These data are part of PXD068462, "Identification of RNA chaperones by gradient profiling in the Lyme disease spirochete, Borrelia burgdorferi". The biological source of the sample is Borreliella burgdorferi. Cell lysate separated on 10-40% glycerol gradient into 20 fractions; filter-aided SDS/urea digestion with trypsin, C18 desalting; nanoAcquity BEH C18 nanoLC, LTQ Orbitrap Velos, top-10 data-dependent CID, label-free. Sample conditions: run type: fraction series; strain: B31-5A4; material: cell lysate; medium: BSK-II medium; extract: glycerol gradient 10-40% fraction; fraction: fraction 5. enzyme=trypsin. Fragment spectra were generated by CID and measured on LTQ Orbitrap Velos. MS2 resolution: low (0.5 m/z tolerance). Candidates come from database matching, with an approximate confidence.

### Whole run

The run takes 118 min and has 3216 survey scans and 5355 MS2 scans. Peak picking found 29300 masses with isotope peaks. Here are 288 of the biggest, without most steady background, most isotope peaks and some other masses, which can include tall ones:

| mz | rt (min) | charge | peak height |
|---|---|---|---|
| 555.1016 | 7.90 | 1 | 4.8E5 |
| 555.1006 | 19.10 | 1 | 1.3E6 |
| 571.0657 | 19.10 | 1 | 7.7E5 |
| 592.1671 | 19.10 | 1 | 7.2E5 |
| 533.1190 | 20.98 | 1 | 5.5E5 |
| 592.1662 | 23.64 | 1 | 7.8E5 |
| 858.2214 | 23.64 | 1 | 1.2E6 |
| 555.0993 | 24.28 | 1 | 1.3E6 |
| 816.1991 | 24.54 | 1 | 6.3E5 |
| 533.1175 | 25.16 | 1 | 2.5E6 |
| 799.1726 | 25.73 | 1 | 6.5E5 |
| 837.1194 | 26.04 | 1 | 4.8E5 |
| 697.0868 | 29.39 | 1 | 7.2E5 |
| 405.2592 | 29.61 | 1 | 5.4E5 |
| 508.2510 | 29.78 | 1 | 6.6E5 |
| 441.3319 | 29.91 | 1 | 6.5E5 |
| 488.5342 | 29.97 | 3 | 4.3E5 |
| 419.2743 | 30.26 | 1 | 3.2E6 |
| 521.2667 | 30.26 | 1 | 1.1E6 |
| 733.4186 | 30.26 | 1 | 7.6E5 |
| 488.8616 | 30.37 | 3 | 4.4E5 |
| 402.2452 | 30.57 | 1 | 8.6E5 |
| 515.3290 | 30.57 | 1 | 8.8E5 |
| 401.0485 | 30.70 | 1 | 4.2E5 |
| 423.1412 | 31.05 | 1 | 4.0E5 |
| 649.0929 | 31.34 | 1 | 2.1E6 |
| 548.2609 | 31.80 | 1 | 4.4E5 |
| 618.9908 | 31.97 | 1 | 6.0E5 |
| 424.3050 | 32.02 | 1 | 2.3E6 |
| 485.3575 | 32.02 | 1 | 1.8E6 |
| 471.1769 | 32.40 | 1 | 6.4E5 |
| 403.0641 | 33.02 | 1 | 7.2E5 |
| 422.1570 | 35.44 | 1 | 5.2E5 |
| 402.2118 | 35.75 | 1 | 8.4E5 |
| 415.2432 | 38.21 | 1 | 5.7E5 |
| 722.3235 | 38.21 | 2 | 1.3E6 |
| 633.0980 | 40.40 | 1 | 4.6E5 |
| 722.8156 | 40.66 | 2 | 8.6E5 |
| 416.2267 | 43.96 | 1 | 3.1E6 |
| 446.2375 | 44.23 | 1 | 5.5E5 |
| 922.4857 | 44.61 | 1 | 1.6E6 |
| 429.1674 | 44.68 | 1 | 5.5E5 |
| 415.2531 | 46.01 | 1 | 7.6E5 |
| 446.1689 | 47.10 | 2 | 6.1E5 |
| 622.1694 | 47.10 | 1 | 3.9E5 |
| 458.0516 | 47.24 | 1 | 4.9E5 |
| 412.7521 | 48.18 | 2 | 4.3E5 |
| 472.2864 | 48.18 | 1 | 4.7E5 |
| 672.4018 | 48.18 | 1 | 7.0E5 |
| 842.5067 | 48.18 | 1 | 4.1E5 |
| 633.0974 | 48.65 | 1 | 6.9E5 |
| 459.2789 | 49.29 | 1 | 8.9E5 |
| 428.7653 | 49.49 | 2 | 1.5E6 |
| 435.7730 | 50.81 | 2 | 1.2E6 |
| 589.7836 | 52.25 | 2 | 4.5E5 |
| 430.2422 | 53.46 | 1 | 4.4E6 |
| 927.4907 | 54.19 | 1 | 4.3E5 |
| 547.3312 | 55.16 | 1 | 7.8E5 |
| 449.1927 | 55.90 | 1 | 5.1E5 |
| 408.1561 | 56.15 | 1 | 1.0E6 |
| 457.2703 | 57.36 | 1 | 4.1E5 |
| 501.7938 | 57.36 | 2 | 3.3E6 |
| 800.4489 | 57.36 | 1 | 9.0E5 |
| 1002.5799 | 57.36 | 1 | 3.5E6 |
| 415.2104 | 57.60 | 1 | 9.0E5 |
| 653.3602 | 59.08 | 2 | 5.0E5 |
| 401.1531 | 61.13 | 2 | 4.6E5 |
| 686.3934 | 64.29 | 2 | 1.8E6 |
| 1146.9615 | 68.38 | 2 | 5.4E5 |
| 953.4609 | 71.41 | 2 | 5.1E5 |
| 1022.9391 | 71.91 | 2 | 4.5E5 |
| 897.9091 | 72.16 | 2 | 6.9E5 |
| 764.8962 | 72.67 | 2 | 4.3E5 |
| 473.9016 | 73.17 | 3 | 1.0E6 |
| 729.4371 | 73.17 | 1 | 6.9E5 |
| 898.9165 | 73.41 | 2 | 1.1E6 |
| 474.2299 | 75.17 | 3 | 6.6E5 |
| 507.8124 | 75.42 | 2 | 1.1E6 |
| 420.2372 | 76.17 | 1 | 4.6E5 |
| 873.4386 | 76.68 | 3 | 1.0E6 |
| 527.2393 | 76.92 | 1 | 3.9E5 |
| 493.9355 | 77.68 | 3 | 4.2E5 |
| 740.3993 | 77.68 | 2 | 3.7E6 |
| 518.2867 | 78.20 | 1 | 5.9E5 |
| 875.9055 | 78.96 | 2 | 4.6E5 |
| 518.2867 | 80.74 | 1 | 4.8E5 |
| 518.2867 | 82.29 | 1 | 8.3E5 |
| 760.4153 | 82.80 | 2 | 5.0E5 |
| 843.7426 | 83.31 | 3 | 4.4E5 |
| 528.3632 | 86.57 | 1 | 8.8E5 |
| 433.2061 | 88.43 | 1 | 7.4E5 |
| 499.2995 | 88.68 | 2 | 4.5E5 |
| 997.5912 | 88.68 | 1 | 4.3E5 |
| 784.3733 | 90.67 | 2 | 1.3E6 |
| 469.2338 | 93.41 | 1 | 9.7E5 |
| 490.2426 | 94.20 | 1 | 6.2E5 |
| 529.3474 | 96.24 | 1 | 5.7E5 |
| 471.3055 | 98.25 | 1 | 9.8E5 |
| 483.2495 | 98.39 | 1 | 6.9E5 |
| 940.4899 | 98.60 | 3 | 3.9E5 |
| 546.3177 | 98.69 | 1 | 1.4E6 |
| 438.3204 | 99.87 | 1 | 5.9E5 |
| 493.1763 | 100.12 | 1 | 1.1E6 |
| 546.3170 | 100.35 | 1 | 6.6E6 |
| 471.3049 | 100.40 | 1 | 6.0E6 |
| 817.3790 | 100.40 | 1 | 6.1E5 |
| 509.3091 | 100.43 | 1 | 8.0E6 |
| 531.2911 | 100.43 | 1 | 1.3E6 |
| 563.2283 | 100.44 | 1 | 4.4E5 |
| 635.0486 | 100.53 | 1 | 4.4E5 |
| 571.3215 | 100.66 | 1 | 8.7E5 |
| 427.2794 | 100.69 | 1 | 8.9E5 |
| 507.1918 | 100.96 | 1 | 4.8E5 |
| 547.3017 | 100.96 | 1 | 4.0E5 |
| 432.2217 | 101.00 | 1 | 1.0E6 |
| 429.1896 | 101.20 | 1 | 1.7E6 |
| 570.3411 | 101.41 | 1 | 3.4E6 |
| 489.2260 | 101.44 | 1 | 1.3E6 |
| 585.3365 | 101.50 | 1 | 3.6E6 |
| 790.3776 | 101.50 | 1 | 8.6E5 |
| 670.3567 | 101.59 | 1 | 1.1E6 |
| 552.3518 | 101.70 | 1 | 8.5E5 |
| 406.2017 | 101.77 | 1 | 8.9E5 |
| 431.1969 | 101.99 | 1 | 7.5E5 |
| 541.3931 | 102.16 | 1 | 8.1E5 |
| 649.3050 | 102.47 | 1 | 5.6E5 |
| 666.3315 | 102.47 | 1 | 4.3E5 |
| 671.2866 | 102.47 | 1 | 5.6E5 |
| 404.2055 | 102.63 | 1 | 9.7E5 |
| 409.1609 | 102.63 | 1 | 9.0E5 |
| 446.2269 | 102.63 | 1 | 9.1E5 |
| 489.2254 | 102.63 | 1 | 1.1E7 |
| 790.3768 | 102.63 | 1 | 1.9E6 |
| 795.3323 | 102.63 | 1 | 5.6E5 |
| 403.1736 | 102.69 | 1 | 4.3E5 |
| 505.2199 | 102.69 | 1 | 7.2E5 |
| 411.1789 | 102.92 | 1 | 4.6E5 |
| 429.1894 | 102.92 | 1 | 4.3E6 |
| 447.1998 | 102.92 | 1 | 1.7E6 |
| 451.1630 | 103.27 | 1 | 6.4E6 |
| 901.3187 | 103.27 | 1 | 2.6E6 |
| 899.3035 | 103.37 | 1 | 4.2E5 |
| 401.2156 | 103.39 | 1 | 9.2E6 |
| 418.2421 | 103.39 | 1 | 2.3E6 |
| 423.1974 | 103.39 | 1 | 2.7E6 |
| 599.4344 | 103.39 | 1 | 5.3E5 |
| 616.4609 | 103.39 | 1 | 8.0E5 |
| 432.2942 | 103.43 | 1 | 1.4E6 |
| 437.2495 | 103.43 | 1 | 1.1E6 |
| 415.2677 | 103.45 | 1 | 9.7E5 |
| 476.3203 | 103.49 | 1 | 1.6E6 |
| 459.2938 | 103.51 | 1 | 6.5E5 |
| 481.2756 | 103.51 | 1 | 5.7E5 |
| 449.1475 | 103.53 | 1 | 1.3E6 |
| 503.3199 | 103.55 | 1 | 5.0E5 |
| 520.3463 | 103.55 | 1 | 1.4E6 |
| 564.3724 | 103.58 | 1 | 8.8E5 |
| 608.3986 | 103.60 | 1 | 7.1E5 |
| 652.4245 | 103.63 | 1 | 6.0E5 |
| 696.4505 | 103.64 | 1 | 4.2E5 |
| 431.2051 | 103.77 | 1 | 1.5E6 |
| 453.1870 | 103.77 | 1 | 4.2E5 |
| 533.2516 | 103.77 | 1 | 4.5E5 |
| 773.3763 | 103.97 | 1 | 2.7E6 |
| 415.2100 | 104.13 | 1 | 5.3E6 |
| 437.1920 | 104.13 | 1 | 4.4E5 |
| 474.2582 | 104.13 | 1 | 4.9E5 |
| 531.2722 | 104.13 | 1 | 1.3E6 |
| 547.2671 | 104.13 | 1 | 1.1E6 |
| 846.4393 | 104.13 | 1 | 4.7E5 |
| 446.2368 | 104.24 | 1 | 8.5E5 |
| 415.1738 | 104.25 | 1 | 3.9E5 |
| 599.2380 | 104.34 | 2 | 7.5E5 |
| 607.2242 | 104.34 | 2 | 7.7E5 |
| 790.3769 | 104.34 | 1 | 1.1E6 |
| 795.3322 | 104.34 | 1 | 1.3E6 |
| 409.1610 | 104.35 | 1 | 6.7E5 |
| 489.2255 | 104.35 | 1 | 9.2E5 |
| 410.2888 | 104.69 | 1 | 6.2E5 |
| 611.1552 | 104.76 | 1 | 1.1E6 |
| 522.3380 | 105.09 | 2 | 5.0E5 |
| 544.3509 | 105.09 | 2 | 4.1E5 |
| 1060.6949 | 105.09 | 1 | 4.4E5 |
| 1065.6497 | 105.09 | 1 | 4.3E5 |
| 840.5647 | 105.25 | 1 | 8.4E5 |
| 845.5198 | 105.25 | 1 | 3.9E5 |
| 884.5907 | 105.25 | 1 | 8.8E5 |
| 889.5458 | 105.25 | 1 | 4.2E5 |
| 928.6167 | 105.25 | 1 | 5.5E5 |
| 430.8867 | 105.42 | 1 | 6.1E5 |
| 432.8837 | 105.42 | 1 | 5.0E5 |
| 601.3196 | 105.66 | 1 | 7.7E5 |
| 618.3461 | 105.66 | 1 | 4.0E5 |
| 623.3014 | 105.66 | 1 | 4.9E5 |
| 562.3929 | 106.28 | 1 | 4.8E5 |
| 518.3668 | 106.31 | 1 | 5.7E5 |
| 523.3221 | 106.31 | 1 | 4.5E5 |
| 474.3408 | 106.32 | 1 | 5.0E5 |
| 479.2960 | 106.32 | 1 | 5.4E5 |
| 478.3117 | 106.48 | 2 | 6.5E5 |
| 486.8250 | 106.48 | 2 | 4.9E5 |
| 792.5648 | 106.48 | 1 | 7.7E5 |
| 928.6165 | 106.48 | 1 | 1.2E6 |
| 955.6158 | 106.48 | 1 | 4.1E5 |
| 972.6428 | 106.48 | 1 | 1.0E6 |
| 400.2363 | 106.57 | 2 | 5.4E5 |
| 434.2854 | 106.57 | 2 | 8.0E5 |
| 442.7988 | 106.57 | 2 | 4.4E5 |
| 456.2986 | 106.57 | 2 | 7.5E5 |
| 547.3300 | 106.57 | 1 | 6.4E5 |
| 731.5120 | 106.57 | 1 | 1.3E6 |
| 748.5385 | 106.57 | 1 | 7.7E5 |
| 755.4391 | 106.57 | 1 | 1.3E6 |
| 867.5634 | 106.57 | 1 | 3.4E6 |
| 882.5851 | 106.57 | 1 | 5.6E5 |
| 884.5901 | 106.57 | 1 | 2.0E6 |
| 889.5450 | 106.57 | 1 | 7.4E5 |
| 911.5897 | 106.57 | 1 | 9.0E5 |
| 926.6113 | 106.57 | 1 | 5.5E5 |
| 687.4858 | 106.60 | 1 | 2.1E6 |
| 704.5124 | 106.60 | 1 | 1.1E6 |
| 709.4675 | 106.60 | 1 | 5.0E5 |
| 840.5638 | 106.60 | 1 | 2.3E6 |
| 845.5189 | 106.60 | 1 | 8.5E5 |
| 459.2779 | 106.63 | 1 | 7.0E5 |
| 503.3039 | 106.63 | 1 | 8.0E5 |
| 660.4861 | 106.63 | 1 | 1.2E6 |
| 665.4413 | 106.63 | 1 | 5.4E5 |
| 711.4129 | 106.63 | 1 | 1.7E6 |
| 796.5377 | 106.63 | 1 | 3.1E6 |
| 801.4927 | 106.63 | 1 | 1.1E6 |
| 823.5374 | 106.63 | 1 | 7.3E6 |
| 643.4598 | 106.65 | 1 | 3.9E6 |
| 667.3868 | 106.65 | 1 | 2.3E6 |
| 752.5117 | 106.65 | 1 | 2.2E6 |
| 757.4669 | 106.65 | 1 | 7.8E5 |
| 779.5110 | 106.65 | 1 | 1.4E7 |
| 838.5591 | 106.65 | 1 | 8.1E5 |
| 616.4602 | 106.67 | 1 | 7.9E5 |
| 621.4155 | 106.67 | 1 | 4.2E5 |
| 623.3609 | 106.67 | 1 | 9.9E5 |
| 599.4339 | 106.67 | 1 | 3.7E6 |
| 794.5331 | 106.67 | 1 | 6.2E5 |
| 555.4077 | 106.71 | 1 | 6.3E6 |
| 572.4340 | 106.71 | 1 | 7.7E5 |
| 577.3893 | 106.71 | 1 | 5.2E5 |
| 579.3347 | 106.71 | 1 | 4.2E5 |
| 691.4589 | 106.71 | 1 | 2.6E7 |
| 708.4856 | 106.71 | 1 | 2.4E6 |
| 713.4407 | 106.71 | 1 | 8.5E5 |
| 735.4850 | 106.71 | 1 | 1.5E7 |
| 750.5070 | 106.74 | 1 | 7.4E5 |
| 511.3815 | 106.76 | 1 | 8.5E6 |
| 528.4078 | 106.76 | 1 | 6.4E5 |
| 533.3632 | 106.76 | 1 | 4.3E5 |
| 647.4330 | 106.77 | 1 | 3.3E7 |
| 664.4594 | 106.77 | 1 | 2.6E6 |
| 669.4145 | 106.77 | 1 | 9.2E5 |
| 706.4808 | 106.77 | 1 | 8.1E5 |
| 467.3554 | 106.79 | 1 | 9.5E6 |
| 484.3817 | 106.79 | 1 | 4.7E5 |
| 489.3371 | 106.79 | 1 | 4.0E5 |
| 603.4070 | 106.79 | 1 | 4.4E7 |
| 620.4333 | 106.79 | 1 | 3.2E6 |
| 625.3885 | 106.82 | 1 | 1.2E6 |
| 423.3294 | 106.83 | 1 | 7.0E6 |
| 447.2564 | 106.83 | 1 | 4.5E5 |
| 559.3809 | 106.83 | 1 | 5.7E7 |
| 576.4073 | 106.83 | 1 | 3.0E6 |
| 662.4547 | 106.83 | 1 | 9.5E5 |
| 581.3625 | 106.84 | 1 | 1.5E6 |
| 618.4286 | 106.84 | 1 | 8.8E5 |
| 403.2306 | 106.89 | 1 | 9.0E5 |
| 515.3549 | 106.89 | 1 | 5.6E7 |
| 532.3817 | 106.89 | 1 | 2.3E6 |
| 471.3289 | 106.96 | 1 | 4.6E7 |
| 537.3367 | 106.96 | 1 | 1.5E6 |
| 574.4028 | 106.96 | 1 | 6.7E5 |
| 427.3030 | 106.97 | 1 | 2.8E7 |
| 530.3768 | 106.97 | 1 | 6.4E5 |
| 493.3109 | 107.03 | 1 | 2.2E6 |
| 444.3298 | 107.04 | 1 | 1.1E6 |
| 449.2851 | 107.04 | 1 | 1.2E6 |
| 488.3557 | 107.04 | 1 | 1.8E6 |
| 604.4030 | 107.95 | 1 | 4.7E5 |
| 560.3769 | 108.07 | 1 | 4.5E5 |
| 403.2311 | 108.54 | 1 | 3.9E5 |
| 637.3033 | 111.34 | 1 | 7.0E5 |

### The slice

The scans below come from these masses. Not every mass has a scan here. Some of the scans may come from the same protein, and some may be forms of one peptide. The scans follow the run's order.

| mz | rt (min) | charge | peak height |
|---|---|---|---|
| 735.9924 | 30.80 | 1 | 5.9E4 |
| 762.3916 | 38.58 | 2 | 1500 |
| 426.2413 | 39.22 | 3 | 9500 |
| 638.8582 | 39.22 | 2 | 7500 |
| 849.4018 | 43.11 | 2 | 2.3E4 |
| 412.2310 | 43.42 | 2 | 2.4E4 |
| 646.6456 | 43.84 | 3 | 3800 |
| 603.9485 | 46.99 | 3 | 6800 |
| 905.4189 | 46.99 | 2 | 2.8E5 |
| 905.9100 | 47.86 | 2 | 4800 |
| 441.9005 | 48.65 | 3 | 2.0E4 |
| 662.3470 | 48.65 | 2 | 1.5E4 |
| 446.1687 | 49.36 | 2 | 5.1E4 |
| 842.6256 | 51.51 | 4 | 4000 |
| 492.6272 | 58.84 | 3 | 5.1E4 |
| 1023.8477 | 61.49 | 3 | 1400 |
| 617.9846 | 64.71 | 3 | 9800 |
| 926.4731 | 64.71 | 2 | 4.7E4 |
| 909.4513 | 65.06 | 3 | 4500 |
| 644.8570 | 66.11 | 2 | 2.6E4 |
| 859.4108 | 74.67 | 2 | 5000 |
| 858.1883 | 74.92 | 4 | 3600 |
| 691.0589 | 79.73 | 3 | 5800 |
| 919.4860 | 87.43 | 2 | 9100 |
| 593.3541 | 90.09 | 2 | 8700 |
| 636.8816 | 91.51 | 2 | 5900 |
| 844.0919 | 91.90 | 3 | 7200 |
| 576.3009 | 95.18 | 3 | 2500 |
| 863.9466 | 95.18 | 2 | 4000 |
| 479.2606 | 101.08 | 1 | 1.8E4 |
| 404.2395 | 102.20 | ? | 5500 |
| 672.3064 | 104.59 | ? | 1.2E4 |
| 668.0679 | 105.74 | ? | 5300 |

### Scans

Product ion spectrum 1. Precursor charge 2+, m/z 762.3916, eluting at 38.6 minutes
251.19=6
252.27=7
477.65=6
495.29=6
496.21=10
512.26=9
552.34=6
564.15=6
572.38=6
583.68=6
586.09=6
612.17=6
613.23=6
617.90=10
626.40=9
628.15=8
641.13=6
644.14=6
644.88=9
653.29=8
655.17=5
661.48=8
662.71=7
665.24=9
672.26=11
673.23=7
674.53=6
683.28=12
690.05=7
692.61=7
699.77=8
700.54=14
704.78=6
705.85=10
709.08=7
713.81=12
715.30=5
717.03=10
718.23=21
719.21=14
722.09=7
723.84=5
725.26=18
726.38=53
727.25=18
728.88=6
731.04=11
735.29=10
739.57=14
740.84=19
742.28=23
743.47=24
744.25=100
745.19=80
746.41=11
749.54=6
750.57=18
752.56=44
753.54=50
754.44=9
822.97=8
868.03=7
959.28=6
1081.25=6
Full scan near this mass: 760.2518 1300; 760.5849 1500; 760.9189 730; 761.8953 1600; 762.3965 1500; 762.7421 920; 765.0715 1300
Annotated peaks: no assignments
Match: none found

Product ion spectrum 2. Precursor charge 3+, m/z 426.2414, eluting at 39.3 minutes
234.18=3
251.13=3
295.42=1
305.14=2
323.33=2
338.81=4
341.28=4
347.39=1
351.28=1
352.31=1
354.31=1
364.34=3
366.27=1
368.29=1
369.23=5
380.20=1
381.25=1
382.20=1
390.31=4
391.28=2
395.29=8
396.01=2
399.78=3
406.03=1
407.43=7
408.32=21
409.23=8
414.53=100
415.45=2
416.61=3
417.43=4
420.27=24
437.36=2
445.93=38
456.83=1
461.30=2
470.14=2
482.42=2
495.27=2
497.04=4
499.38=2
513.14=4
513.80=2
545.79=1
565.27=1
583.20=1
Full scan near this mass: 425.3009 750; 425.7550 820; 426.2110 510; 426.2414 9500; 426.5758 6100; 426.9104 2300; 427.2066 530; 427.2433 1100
Annotated peaks: y8^2+ = 445.93; p-H2O^3+ = 420.27; b8^2+ = 408.32; y7^2+ = 395.29; y6^2+ = 338.81; y2 = 234.18; y4 = 461.30; y9^2+ = 495.27
Match: EGTVTLSKNISK
Conf.: 99%
From: Outer surface protein A (ospA, P0CL66)

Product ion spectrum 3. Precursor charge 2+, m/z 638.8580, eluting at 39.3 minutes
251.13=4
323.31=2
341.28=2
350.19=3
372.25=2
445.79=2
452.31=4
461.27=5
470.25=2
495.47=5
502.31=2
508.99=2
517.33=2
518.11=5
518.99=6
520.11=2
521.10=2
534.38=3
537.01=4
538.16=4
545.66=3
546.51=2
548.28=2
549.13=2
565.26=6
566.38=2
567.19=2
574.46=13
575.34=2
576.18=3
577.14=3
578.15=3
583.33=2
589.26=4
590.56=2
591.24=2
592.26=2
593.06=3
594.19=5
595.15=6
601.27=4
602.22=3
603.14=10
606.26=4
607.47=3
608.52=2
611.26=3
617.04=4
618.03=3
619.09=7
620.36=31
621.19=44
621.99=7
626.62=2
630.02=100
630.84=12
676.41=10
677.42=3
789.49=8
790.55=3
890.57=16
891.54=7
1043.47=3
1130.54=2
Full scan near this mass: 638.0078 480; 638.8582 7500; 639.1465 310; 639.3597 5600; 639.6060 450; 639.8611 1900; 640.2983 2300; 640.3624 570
Annotated peaks: p-H2O^2+ = 630.02; y8 = 890.57; y11^2+ = 574.46; y6 = 676.41; y7 = 789.49; y8 isotope = 891.54; y4 = 461.27; y5 = 589.26; b6 = 601.27; y7 isotope = 790.55; y6 isotope = 677.42; b11 = 1130.54; b6-H2O = 583.33; b5-H2O = 470.25
Match: EGTVTLSKNISK
Conf.: 99%
From: Outer surface protein A (ospA, P0CL66)

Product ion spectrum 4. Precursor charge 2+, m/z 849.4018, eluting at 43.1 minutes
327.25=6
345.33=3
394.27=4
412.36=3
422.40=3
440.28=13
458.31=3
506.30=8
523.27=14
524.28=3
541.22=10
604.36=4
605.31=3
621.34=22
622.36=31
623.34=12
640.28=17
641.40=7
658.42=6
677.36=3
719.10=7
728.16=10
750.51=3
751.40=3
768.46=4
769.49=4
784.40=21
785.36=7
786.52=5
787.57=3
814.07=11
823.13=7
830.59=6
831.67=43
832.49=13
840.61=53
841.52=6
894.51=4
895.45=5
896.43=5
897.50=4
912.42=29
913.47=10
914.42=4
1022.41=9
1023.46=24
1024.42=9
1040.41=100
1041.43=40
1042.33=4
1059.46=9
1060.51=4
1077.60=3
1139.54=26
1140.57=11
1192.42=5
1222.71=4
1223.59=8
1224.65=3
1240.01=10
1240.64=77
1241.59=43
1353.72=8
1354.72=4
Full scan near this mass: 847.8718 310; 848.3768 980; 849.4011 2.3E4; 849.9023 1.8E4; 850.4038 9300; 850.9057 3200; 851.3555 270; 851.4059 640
Annotated peaks: y9 = 1040.41; y11 = 1240.64; p-H2O^2+ = 840.61; y11 isotope = 1241.59; y9 isotope = 1041.43; y8 = 912.42; y10 = 1139.54; y9-NH3 = 1023.46; y6 = 621.34; y7 = 784.40; b6-H2O = 640.28; b4-H2O = 440.28; y10 isotope = 1140.57; y8 isotope = 913.47; b5-H2O = 541.22; y13^2+ = 728.16; y9-NH3 isotope = 1024.42; y9-H2O = 1022.41; b9-H2O = 1059.46; y11-NH3 = 1223.59; y5 = 506.30; y12 = 1353.72; y7 isotope = 785.36; b3-H2O = 327.25; b6 = 658.42; b8-H2O = 896.43; y8-NH3 = 895.45; b7-H2O = 768.46; y12 isotope = 1354.72; y11-H2O = 1222.71; y6-NH3 = 604.36; y8-H2O = 894.51; y12^2+ = 677.36; y11-NH3 isotope = 1224.65; b4 = 458.31; b9 = 1077.60
Match: ENTITVQQYDSNGTK
Conf.: 99%
From: Outer surface protein A (ospA, P0CL66)

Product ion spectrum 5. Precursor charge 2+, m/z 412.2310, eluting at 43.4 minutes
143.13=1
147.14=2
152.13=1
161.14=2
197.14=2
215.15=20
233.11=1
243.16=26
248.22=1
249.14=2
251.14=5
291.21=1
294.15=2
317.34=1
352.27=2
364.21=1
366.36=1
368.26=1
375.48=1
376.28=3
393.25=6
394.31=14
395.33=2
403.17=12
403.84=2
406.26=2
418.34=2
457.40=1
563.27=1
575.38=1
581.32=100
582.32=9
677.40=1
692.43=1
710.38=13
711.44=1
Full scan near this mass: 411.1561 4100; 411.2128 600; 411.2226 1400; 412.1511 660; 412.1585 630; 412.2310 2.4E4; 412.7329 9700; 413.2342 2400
Annotated peaks: y5 = 581.32; b2 = 243.16; a2 = 215.15; y6 = 710.38; p-H2O^2+ = 403.17; y5 isotope = 582.32; y4 = 418.34; y1 = 147.14; y6 isotope = 711.44
Match: LEYTGIK
Conf.: 95%
From: Outer surface protein A (ospA, P0CL66)

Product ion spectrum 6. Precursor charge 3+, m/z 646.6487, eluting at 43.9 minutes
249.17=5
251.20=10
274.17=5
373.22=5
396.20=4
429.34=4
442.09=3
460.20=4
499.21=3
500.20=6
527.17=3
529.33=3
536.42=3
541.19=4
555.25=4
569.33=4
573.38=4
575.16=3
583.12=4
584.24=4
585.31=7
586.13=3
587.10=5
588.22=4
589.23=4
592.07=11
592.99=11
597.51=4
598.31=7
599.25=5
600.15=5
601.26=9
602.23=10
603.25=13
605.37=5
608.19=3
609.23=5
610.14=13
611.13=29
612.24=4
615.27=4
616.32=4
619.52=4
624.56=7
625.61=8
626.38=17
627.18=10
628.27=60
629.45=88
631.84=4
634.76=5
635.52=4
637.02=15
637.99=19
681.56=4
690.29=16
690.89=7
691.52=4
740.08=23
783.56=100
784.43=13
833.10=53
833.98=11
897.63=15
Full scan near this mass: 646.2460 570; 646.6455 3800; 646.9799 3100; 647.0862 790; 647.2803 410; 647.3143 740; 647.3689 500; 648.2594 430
Annotated peaks: y15^2+ = 783.56; y16^2+ = 833.10; y14^2+ = 740.08; y13^2+ = 690.29; y17^2+ = 897.63; b4 = 373.22; y6 = 605.37; b3 = 274.17; y11^2+ = 569.33; b5 = 460.20
Match: SGEVSVELNDTDSSAATKK
Conf.: 90%
From: Outer surface protein A (ospA, P0CL66)

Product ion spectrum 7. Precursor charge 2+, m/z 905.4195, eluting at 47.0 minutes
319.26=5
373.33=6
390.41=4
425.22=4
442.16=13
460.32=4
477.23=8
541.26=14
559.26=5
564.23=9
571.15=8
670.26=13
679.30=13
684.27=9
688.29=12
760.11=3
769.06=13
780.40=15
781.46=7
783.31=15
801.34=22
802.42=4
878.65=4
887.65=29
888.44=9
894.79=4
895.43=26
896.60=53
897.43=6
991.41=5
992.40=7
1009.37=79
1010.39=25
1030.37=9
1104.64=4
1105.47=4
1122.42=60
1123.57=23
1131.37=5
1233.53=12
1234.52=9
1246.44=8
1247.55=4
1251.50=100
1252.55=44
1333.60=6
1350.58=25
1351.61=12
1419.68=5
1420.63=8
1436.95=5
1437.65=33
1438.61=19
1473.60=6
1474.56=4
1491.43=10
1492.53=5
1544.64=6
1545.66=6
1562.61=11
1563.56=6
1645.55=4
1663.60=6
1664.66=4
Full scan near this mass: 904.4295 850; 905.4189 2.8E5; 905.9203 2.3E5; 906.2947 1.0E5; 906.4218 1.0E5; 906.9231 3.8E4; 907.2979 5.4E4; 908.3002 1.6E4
Annotated peaks: y12 = 1251.50; y10 = 1009.37; y11 = 1122.42; p-H2O^2+ = 896.60; y12 isotope = 1252.55; y14 = 1437.65; y9 = 895.43; y13 = 1350.58; y10 isotope = 1010.39; y11 isotope = 1123.57; b8 = 801.34; y14 isotope = 1438.61; b8-H2O = 783.31; y8 = 780.40; b6-H2O = 541.26; b7-H2O = 670.26; y7 = 679.30; y15^2+ = 769.06; b5-H2O = 442.16; y12-H2O = 1233.53; y13 isotope = 1351.61; b7 = 688.29; b16 = 1562.61; b10 = 1030.37; y6 = 564.23; b12 = 1246.44; y5 = 477.23; y10-NH3 = 992.40; y8 isotope = 781.46; b15-H2O = 1473.60; b17 = 1663.60; b16-H2O = 1544.64; b16 isotope = 1563.56; y14-H2O = 1419.68; y10-H2O = 991.41; y3 = 319.26; b6 = 559.26; b11 = 1131.37; b8 isotope = 802.42; b17 isotope = 1664.66; y11-NH3 = 1105.47; b17-H2O = 1645.55; b12 isotope = 1247.55
Match: SGEVSVELNDTDSSAATK
Conf.: 99%
From: Outer surface protein A (ospA, P0CL66)

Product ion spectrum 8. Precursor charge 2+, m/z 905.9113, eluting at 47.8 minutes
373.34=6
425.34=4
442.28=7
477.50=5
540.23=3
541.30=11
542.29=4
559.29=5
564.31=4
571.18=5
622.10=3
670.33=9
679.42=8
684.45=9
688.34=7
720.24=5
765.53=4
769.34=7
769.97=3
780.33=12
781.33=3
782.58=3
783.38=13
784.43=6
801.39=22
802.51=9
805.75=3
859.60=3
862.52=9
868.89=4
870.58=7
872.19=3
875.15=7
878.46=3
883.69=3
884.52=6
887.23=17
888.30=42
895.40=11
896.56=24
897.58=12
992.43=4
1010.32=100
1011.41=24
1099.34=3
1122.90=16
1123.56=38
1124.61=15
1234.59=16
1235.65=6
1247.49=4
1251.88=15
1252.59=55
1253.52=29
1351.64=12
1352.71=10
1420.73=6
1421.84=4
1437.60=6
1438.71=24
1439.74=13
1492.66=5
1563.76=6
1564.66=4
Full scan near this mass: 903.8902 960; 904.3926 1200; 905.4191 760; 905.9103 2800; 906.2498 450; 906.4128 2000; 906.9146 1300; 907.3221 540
Compared with scan 7, this peptide measures about 0.98 Da heavier. Recurring here: that scan's b6, b7, b8, y6, y7, y8, y9 and y15^2+.
Annotated peaks: y10 = 1010.32; y12 = 1252.59; y11 = 1123.56; y12 isotope = 1253.52; y14 = 1438.71; y10 isotope = 1011.41; b8 = 801.39; y12-H2O = 1234.59; y11 isotope = 1124.61; y14 isotope = 1439.74; b8-H2O = 783.38; y8 = 780.33; y13 = 1351.64; y9 = 895.40; b6-H2O = 541.30; y13 isotope = 1352.71; b7-H2O = 670.33; y17^2+ = 862.52; b8 isotope = 802.51; y7 = 679.42; y15^2+ = 769.34; b7 = 688.34; b5-H2O = 442.28; b8-H2O isotope = 784.43; y14-H2O = 1420.73; b16 = 1563.76; y12-H2O isotope = 1235.65; b15 = 1492.66; b6 = 559.29; y6 = 564.31; y10-H2O = 992.43; b16 isotope = 1564.66; b12 = 1247.49; y14-H2O isotope = 1421.84; y9-NH3 = 878.46; y8 isotope = 781.33
Match: SGEVSVELN(deam)DTDSSAATK
Conf.: 90%
From: Outer surface protein A (ospA, P0CL66)

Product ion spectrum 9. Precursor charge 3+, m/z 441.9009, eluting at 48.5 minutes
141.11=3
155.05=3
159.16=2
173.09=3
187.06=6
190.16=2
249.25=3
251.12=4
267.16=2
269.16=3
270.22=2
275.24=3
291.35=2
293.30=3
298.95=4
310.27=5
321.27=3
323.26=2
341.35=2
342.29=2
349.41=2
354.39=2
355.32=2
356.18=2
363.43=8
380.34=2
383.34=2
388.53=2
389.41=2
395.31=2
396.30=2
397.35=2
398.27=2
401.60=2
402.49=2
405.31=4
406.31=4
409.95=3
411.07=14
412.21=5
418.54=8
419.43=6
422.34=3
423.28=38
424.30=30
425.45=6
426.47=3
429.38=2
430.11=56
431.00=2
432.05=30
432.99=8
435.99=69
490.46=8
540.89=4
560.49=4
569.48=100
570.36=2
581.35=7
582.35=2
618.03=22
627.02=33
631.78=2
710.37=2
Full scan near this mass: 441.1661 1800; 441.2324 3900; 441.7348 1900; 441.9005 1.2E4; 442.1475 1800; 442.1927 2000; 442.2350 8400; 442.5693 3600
Annotated peaks: y10^2+ = 569.48; p-H2O^3+ = 435.99; y11^2+ = 627.02; y11-H2O^2+ = 618.03; b7-H2O^2+ = 363.43; y8^2+ = 490.46; y5 = 581.35; b2 = 187.06; y9^2+ = 540.89; y5 isotope = 582.35
Match: ADGTRLEYTGIK
Conf.: 99%
From: Outer surface protein A (ospA, P0CL66)

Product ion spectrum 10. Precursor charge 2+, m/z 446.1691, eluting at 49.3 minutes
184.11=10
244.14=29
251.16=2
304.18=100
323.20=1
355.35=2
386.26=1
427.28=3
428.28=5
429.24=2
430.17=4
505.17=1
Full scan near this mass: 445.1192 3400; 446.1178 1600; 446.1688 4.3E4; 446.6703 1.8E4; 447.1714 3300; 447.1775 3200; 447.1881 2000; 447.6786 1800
Annotated peaks: no assignments
Match: none found

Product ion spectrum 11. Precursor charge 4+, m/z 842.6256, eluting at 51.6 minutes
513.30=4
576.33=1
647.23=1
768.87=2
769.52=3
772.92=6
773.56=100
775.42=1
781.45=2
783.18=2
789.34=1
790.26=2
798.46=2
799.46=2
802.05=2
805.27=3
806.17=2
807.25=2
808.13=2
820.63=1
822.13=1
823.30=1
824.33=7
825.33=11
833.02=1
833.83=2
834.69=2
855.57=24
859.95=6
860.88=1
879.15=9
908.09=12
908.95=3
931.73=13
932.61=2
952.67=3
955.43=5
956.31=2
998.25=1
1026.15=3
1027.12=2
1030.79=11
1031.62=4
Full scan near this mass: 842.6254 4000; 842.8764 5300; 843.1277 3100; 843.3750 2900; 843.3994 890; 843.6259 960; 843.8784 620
Annotated peaks: no assignments
Match: unassigned

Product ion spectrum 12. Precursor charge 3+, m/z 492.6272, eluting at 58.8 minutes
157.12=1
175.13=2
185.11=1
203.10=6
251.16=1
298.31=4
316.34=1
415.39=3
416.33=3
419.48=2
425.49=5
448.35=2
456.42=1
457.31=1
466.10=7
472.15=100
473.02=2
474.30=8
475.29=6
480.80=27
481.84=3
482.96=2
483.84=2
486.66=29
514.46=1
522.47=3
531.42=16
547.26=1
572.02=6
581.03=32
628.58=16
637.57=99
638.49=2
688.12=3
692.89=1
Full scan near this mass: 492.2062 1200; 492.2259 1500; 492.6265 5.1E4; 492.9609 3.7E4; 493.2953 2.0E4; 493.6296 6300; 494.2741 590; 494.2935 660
Annotated peaks: y12^2+ = 637.57; y11^2+ = 581.03; p-H2O^3+ = 486.66; y10^2+ = 531.42; y12-H2O^2+ = 628.58; y11-H2O^2+ = 572.02; b2 = 203.10; y12^3+ = 425.49; b3-H2O = 298.31; y10-H2O^2+ = 522.47; b4 = 415.39; y13^2+ = 688.12; a2 = 175.13; y4 = 448.35
Match: TTLVVKEGTVTLSK
Conf.: 99%
From: Outer surface protein A (ospA, P0CL66)

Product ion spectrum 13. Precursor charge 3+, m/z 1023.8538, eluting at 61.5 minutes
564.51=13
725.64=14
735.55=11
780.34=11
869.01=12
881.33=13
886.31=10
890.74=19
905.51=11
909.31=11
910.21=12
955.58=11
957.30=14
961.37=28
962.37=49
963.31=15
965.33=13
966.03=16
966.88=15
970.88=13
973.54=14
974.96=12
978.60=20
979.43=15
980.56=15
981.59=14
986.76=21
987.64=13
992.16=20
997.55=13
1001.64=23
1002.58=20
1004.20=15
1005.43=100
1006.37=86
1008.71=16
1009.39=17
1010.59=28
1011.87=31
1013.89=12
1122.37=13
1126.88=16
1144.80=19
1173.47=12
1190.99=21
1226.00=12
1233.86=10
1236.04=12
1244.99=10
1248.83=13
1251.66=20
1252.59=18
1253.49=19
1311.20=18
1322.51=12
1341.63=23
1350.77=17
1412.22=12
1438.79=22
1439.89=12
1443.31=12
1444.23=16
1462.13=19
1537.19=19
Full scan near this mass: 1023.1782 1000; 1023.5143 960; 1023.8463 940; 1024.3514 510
Annotated peaks: y26^2+ = 1341.63; y23^2+ = 1190.99; y12 = 1251.66; b22^2+ = 1144.80; y12 isotope = 1252.59; y13 = 1350.77; y10 = 1009.39; y22^2+ = 1126.88; b19^2+ = 973.54; y6 = 564.51; b18^2+ = 909.31; y8 = 780.34; y18^2+ = 905.51
Match: EGTVTLSKNISKSGEVSVELNDTDSSAATK at M+2
Conf.: 85%
From: Outer surface protein A (ospA, P0CL66)

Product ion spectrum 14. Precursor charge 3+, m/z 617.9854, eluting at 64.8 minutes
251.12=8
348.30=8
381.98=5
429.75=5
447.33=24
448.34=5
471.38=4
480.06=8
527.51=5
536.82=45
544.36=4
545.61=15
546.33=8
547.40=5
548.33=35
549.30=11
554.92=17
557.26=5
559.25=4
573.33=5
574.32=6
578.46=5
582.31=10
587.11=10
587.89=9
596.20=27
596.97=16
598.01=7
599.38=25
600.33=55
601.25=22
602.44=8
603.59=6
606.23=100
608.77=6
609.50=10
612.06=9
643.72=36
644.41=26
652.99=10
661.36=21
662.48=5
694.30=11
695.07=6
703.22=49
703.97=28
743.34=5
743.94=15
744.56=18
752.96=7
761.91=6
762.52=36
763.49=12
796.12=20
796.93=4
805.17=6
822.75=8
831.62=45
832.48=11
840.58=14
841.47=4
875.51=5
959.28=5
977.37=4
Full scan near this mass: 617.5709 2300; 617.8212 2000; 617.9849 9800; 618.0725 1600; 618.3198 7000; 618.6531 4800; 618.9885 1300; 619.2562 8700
Annotated peaks: b11-H2O^2+ = 536.82; y16-H2O^2+ = 831.62; y7 = 762.52; b13-H2O^2+ = 643.72; y5 = 548.33; b12^2+ = 596.20; y4 = 447.33; y6 = 661.36; y15-H2O^2+ = 796.12; b15-H2O^2+ = 743.94; y16^2+ = 840.58; y7 isotope = 763.49; y5 isotope = 549.30; b13^2+ = 652.99; y3 = 348.30; b15^2+ = 752.96; y15^2+ = 805.17; y8 = 875.51; y4 isotope = 448.34; y6 isotope = 662.48; b10 = 977.37; b5 = 544.36
Match: TAAWNSGTSTLTITVNSK
Conf.: 99%
From: Outer surface protein A (ospA, P0CL66)

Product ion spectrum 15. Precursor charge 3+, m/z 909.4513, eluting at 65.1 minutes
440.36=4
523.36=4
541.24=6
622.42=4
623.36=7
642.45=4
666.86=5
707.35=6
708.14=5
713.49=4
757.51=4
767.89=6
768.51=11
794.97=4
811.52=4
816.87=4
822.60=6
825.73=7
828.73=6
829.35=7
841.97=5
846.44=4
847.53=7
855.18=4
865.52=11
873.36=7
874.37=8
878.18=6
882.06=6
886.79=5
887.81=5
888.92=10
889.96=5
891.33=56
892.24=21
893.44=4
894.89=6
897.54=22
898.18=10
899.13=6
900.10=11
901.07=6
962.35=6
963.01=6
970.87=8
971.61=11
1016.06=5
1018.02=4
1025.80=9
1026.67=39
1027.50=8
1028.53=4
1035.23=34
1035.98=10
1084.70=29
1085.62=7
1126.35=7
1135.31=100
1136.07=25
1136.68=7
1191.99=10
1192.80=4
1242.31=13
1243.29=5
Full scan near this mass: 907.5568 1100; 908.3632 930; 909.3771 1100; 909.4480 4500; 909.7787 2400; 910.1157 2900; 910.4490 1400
Annotated peaks: y21^2+ = 1135.31; y19^2+ = 1035.23; y20^2+ = 1084.70; b16^2+ = 897.54; y23^2+ = 1242.31; y22^2+ = 1191.99; b16-NH3^2+ or b16-H2O^2+ = 888.92; b5-H2O = 541.24; y13^2+ = 666.86
Match: ENTITVQQYDSN(deam)GTKLEGSAVEITK
Conf.: 95%
From: Outer surface protein A (ospA, P0CL66)

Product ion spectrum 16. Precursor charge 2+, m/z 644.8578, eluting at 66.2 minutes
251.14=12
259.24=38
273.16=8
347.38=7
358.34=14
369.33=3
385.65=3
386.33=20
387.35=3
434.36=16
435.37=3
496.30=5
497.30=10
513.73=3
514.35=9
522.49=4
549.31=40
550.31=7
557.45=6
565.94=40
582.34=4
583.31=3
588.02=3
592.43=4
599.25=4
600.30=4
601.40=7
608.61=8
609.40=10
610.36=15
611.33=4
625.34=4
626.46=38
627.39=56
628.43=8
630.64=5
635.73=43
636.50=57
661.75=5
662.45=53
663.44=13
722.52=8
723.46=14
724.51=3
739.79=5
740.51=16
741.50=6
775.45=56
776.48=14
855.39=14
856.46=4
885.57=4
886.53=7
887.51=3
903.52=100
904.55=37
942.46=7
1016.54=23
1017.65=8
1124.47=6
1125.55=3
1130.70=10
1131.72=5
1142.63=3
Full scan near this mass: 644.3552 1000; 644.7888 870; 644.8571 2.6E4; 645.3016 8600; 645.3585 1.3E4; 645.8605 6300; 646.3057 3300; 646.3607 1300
Annotated peaks: y8 = 903.52; y7 = 775.45; b6 = 627.39; y6 = 662.45; p-H2O^2+ = 635.73; y10^2+ = 565.94; y5 = 549.31; y8 isotope = 904.55; y9 = 1016.54; b4 = 386.33; b7 = 740.51; y4 = 434.36; b6-NH3 = 610.36; y7 isotope = 776.48; b7-NH3 = 723.46; a4 = 358.34; b8 = 855.39; y6 isotope = 663.44; y10 = 1130.70; b5-NH3 = 497.30; b6-H2O = 609.40; b5 = 514.35; b6 isotope = 628.43; b3 = 273.16; y9 isotope = 1017.65; b7-H2O = 722.52; b9 = 942.46; y3 = 347.38; y8-NH3 = 886.53; y11^2+ = 601.40; y5 isotope = 550.31; b7 isotope = 741.50; y10 isotope = 1131.72; b5-H2O = 496.30; b6-NH3 isotope = 611.33; y8-H2O = 885.57; b8 isotope = 856.46; y4 isotope = 435.37; b4 isotope = 387.35; b7-NH3 isotope = 724.51; y8-NH3 isotope = 887.51; b11 = 1142.63; b4-NH3 = 369.33
Match: SANIQILDSSLK
Conf.: 99%
From: Basic membrane protein (BB_0108, O51135)

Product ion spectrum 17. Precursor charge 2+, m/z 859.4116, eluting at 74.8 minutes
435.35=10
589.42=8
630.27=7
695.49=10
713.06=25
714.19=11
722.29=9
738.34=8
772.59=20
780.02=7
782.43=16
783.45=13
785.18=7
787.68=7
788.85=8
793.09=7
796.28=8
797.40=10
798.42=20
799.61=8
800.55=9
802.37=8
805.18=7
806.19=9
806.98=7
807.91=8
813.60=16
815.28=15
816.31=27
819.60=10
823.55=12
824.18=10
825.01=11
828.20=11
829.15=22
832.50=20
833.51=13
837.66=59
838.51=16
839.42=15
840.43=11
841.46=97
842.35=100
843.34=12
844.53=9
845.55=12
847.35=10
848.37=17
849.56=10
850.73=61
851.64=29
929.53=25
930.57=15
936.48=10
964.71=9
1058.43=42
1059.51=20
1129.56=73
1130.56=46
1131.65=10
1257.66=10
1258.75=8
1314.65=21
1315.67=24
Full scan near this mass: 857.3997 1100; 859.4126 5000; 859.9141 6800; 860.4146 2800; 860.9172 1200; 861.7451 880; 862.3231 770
Annotated peaks: y9 = 1129.56; p-H2O^2+ = 850.73; y9 isotope = 1130.56; y8 = 1058.43; y7 = 929.53; y11 = 1314.65; y8 isotope = 1059.51; y13^2+ or b14^2+ = 772.59; y6 = 782.43; y7 isotope = 930.57; y5 = 695.49; b9 = 936.48; y3 = 435.35; y10 = 1257.66; b6 = 589.42; y10 isotope = 1258.75
Match: SSTQGKAEFSMEFLR
Conf.: 99%
From: Elongation factor G 1 (fusA, O30913)

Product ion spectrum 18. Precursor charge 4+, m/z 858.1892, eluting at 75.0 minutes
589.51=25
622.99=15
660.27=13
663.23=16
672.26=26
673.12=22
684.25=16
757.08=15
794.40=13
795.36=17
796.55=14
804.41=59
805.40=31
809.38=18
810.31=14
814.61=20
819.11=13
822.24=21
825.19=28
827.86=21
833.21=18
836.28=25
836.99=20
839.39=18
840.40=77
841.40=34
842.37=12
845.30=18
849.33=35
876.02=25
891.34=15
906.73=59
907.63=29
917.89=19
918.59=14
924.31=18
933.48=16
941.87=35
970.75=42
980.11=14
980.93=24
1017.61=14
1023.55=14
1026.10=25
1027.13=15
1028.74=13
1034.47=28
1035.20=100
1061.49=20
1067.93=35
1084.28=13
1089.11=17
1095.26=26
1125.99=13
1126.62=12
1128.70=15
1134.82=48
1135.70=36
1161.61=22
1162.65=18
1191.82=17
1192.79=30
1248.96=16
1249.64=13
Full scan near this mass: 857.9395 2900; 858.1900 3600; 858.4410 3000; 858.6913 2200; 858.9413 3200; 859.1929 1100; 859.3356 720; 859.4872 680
Annotated peaks: y17^2+ = 906.73; y8 = 804.41; y21^2+ = 1134.82; y18^2+ = 970.75; y29^3+ = 1067.93; y8 isotope = 805.40; y16^2+ = 825.19; y19^2+ = 1034.47; y5 = 589.51; b10 = 1161.61; b10 isotope = 1162.65; b14^2+ = 809.38; b22^2+ = 1248.96; y9 = 933.48; y20^2+ = 1084.28; y6 = 660.27
Match: DLVFTKENTITVQQYDSNGTKLEGSAVEITK at M+1
Conf.: 50%
Alternative assignments: DLVFTKENTITVQQYDSN(deam)GTKLEGSAVEITK (30%)
From: Outer surface protein A (ospA, P0CL66), if the peptide is right

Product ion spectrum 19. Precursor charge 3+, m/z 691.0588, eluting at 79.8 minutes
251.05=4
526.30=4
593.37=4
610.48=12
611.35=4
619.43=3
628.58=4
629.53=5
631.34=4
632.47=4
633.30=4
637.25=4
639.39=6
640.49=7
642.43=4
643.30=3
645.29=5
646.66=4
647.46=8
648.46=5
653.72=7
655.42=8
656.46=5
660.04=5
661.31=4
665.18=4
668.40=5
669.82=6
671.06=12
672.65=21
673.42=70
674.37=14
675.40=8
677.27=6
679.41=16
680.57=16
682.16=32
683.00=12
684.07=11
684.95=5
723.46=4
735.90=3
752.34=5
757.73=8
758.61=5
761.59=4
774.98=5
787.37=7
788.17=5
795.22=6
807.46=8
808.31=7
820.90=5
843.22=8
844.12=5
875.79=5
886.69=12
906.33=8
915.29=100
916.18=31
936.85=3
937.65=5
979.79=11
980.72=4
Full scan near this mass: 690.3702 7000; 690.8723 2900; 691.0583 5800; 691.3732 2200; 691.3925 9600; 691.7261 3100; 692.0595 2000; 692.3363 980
Annotated peaks: y17^2+ = 915.29; y17^3+ = 610.48; y16^2+ = 886.69; y18^2+ = 979.79; y13^2+ = 757.73; y14^2+ = 807.46
Match: LEGSAVEITKLDEIKNALK
Conf.: 50%
Alternative assignments: LEGSAVEITKLDELKNALK (50%)
These differ only by I and L, which have the same mass.
From: Outer surface protein A (ospA, P0CL66)

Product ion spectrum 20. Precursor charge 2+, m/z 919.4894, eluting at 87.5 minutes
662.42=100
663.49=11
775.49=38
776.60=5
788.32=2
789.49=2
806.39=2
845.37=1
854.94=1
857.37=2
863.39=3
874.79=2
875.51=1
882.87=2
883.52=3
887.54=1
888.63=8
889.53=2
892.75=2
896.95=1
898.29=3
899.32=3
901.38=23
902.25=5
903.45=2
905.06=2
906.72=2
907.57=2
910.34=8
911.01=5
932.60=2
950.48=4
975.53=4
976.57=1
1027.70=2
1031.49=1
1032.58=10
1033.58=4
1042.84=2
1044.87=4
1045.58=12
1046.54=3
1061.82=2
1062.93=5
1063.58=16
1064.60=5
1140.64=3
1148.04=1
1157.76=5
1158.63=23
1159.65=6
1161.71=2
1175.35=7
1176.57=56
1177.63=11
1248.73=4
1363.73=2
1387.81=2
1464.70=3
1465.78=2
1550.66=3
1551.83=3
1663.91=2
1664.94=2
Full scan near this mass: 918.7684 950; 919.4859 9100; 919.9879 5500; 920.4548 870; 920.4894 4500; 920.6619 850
Annotated peaks: y5 = 662.42; b11 = 1176.57; y6 = 775.49; b11-H2O = 1158.63; b10 = 1063.58; b10-H2O = 1045.58; y5 isotope = 663.49; b11 isotope = 1177.63; y9 = 1032.58; y7 = 888.63; b10 isotope = 1064.60; y6 isotope = 776.60; y9 isotope = 1033.58; b9 = 950.48; y8 = 975.53; y11 = 1248.73; b10-H2O isotope = 1046.54; y13 = 1464.70; b8 = 863.39; b15 = 1663.91; y12 = 1363.73; y7 isotope = 889.53; b9-H2O = 932.60; b7 = 806.39; b15 isotope = 1664.94; y13 isotope = 1465.78; y8 isotope = 976.57
Match: IFITDSEGSLLPNYLR
Conf.: 99%
From: Chaperone protein HtpG (htpG, P42555)

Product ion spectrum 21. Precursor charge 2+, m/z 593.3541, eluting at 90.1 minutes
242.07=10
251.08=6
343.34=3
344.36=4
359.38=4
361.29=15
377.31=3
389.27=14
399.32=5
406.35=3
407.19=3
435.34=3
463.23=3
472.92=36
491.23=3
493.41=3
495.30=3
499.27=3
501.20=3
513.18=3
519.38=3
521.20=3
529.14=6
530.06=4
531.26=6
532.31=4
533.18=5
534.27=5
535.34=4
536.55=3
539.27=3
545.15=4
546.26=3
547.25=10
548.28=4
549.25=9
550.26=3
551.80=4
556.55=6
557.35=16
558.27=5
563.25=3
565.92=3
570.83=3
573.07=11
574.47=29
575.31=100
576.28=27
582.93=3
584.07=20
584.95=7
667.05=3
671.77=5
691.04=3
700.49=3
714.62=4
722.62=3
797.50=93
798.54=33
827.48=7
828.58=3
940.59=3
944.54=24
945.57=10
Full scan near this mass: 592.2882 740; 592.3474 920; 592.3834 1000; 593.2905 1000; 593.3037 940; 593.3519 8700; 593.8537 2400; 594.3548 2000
Annotated peaks: y7 = 797.50; y8^2+ = 472.92; y7 isotope = 798.54; y8 = 944.54; a4 = 361.29; b4 = 389.27; y8 isotope = 945.57; b3 = 242.07; b8 = 827.48; y3 = 359.38; b9 = 940.59; y6 = 700.49; b8 isotope = 828.58
Match: AGIFPDLIIAR
Conf.: 99%
From: CTP synthase (pyrG, O51522)

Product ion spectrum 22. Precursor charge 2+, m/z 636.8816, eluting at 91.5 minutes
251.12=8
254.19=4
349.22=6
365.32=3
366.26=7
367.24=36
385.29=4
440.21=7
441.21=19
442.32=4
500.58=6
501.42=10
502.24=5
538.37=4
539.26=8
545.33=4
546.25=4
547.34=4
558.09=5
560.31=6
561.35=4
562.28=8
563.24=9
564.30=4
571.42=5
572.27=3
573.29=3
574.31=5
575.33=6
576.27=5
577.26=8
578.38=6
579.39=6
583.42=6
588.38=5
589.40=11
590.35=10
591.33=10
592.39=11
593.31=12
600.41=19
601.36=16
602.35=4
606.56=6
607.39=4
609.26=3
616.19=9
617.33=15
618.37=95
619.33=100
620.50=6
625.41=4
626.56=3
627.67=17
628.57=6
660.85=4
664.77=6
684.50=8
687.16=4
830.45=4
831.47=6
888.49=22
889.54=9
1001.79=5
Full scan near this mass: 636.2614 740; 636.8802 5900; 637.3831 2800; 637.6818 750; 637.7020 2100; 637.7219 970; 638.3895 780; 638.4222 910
Annotated peaks: b4-H2O = 367.24; y8 = 888.49; b6 = 589.40; y9^2+ = 501.42; y8 isotope = 889.54; y6 = 684.50; y7 = 831.47; b6-H2O = 571.42; y9 = 1001.79; b4 = 385.29; b3-H2O = 254.19
Match: GTLIGFPIVDIK
Conf.: 90%
From: Elongation factor G 1 (fusA, O30913)

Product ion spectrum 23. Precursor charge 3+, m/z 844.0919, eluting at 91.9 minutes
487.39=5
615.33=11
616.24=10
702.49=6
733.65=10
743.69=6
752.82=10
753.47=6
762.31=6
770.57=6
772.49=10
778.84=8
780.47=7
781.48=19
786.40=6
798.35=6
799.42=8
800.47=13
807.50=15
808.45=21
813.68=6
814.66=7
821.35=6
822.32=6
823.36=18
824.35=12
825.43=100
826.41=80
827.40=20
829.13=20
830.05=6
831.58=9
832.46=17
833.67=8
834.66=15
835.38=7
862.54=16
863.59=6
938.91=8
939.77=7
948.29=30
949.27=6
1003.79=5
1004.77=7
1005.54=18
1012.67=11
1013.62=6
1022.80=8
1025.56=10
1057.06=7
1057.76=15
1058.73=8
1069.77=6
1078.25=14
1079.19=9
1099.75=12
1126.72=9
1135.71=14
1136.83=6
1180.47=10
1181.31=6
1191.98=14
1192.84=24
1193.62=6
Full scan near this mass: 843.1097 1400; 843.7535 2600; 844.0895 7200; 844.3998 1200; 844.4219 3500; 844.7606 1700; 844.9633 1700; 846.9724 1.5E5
Annotated peaks: b15-H2O^2+ = 825.43; y16^2+ = 948.29; y7 = 862.54; b20^2+ = 1135.71; b21^2+ = 1191.98; y18^2+ = 1078.25; y17^2+ = 1012.67; y20^2+ = 1180.47; y8 = 1025.56; b14^2+ = 752.82; y6 = 733.65; y9 or b20-H2O^2+ = 1126.72; b13^2+ = 702.49; y7 isotope = 863.59; y4 = 487.39
Match: VAGFMEPLDKEGETYEFVNLIK at M+1
Conf.: 99%
From: Elongation factor G 1 (fusA, O30913)

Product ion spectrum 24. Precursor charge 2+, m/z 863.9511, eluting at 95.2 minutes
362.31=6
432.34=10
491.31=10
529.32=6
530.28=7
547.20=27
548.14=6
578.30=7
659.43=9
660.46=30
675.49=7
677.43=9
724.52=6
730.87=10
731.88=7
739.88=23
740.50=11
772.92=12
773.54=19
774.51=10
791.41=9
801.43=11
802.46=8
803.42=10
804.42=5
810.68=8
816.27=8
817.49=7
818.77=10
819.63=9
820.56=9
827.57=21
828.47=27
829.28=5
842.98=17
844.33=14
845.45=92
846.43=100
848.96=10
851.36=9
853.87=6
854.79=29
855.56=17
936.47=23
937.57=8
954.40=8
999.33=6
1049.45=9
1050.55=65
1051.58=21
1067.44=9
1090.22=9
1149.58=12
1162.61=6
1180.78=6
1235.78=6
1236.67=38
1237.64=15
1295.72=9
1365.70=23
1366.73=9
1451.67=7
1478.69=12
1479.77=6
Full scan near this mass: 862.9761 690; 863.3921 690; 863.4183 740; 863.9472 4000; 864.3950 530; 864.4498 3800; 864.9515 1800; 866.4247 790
Annotated peaks: y9 = 1050.55; y11 = 1236.67; y6 = 660.46; p-H2O^2+ = 854.79; y5 = 547.20; y8 or b8-H2O = 936.47; y12 = 1365.70; y13^2+ = 739.88; y9 isotope = 1051.58; y7 = 773.54; y11 isotope = 1237.64; y13 = 1478.69; y10 = 1149.58; y4 = 432.34; b4 = 491.31; y7 isotope = 774.51; b9 = 1067.44; y12 isotope = 1366.73; b7 = 791.41; b9-H2O = 1049.45; b6-H2O = 659.43; b6 = 677.43; b11 = 1295.72; b8 = 954.40; b13 = 1451.67; b5 = 578.30; y5-NH3 = 530.28; b10 = 1180.78; b3 = 362.31; y13 isotope = 1479.77; y5-H2O = 529.32; y5 isotope = 548.14; b10-H2O = 1162.61
Match: TFLESVNYIIDGVEK
Conf.: 99%
From: Outer surface 22 kDa lipoprotein (p22, P0CL67)

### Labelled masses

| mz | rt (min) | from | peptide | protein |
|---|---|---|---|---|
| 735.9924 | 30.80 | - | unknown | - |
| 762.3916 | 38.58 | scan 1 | unknown | - |
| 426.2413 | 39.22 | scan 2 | EGTVTLSKNISK | ospA |
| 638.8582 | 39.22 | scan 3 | EGTVTLSKNISK | ospA |
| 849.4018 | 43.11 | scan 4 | ENTITVQQYDSNGTK | ospA |
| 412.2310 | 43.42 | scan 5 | LEYTGIK | ospA |
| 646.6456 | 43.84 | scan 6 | SGEVSVELNDTDSSAATKK | ospA |
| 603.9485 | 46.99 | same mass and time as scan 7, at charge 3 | SGEVSVELNDTDSSAATK | ospA |
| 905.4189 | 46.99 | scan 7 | SGEVSVELNDTDSSAATK | ospA |
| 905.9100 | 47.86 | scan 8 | SGEVSVELN(deam)DTDSSAATK | ospA |
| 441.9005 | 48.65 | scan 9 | ADGTRLEYTGIK | ospA |
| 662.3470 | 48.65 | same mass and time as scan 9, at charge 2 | ADGTRLEYTGIK | ospA |
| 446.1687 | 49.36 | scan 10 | unknown | - |
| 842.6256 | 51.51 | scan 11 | unknown | - |
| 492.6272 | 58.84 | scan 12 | TTLVVKEGTVTLSK | ospA |
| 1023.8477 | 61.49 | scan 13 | EGTVTLSKNISKSGEVSVELNDTDSSAATK at M+2 | ospA |
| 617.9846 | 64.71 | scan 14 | TAAWNSGTSTLTITVNSK | ospA |
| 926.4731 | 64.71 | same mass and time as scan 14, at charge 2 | TAAWNSGTSTLTITVNSK | ospA |
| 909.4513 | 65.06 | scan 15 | ENTITVQQYDSN(deam)GTKLEGSAVEITK | ospA |
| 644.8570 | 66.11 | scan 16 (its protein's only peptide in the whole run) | SANIQILDSSLK | Basic membrane protein (O51135) (rests on one peptide) |
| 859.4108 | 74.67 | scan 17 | SSTQGKAEFSMEFLR | fusA |
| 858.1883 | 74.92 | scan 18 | DLVFTKENTITVQQYDSNGTKLEGSAVEITK at M+1 (only a guess) | ospA, if the peptide is right |
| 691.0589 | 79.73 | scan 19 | LEGSAVEITKLDEIKNALK (I or L uncertain) | ospA |
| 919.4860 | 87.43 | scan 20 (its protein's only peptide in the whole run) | IFITDSEGSLLPNYLR | htpG (rests on one peptide) |
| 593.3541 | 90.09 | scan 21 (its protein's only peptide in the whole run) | AGIFPDLIIAR | pyrG (rests on one peptide) |
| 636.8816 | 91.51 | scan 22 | GTLIGFPIVDIK | fusA |
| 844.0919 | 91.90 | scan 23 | VAGFMEPLDKEGETYEFVNLIK at M+1 | fusA |
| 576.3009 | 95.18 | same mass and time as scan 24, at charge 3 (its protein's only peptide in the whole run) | TFLESVNYIIDGVEK | p22 (rests on one peptide) |
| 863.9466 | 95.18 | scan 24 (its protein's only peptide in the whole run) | TFLESVNYIIDGVEK | p22 (rests on one peptide) |
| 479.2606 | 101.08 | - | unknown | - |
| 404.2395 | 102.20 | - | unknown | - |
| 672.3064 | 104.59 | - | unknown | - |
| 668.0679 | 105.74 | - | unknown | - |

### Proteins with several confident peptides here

- Scans 2, 3, 4, 5, 6, 7, 8, 9, 12, 13, 14, 15 and 19: 11 peptides of Outer surface protein A (ospA, P0CL66). These scans cover residues 140-151, 176-230 and 240-273 of its 273 residues. Scan 18 may belong here too.
- Scans 17, 22 and 23: 3 peptides of Elongation factor G 1 (fusA, O30913). These scans cover residues 505-526, 549-560 and 657-671 of its 693 residues.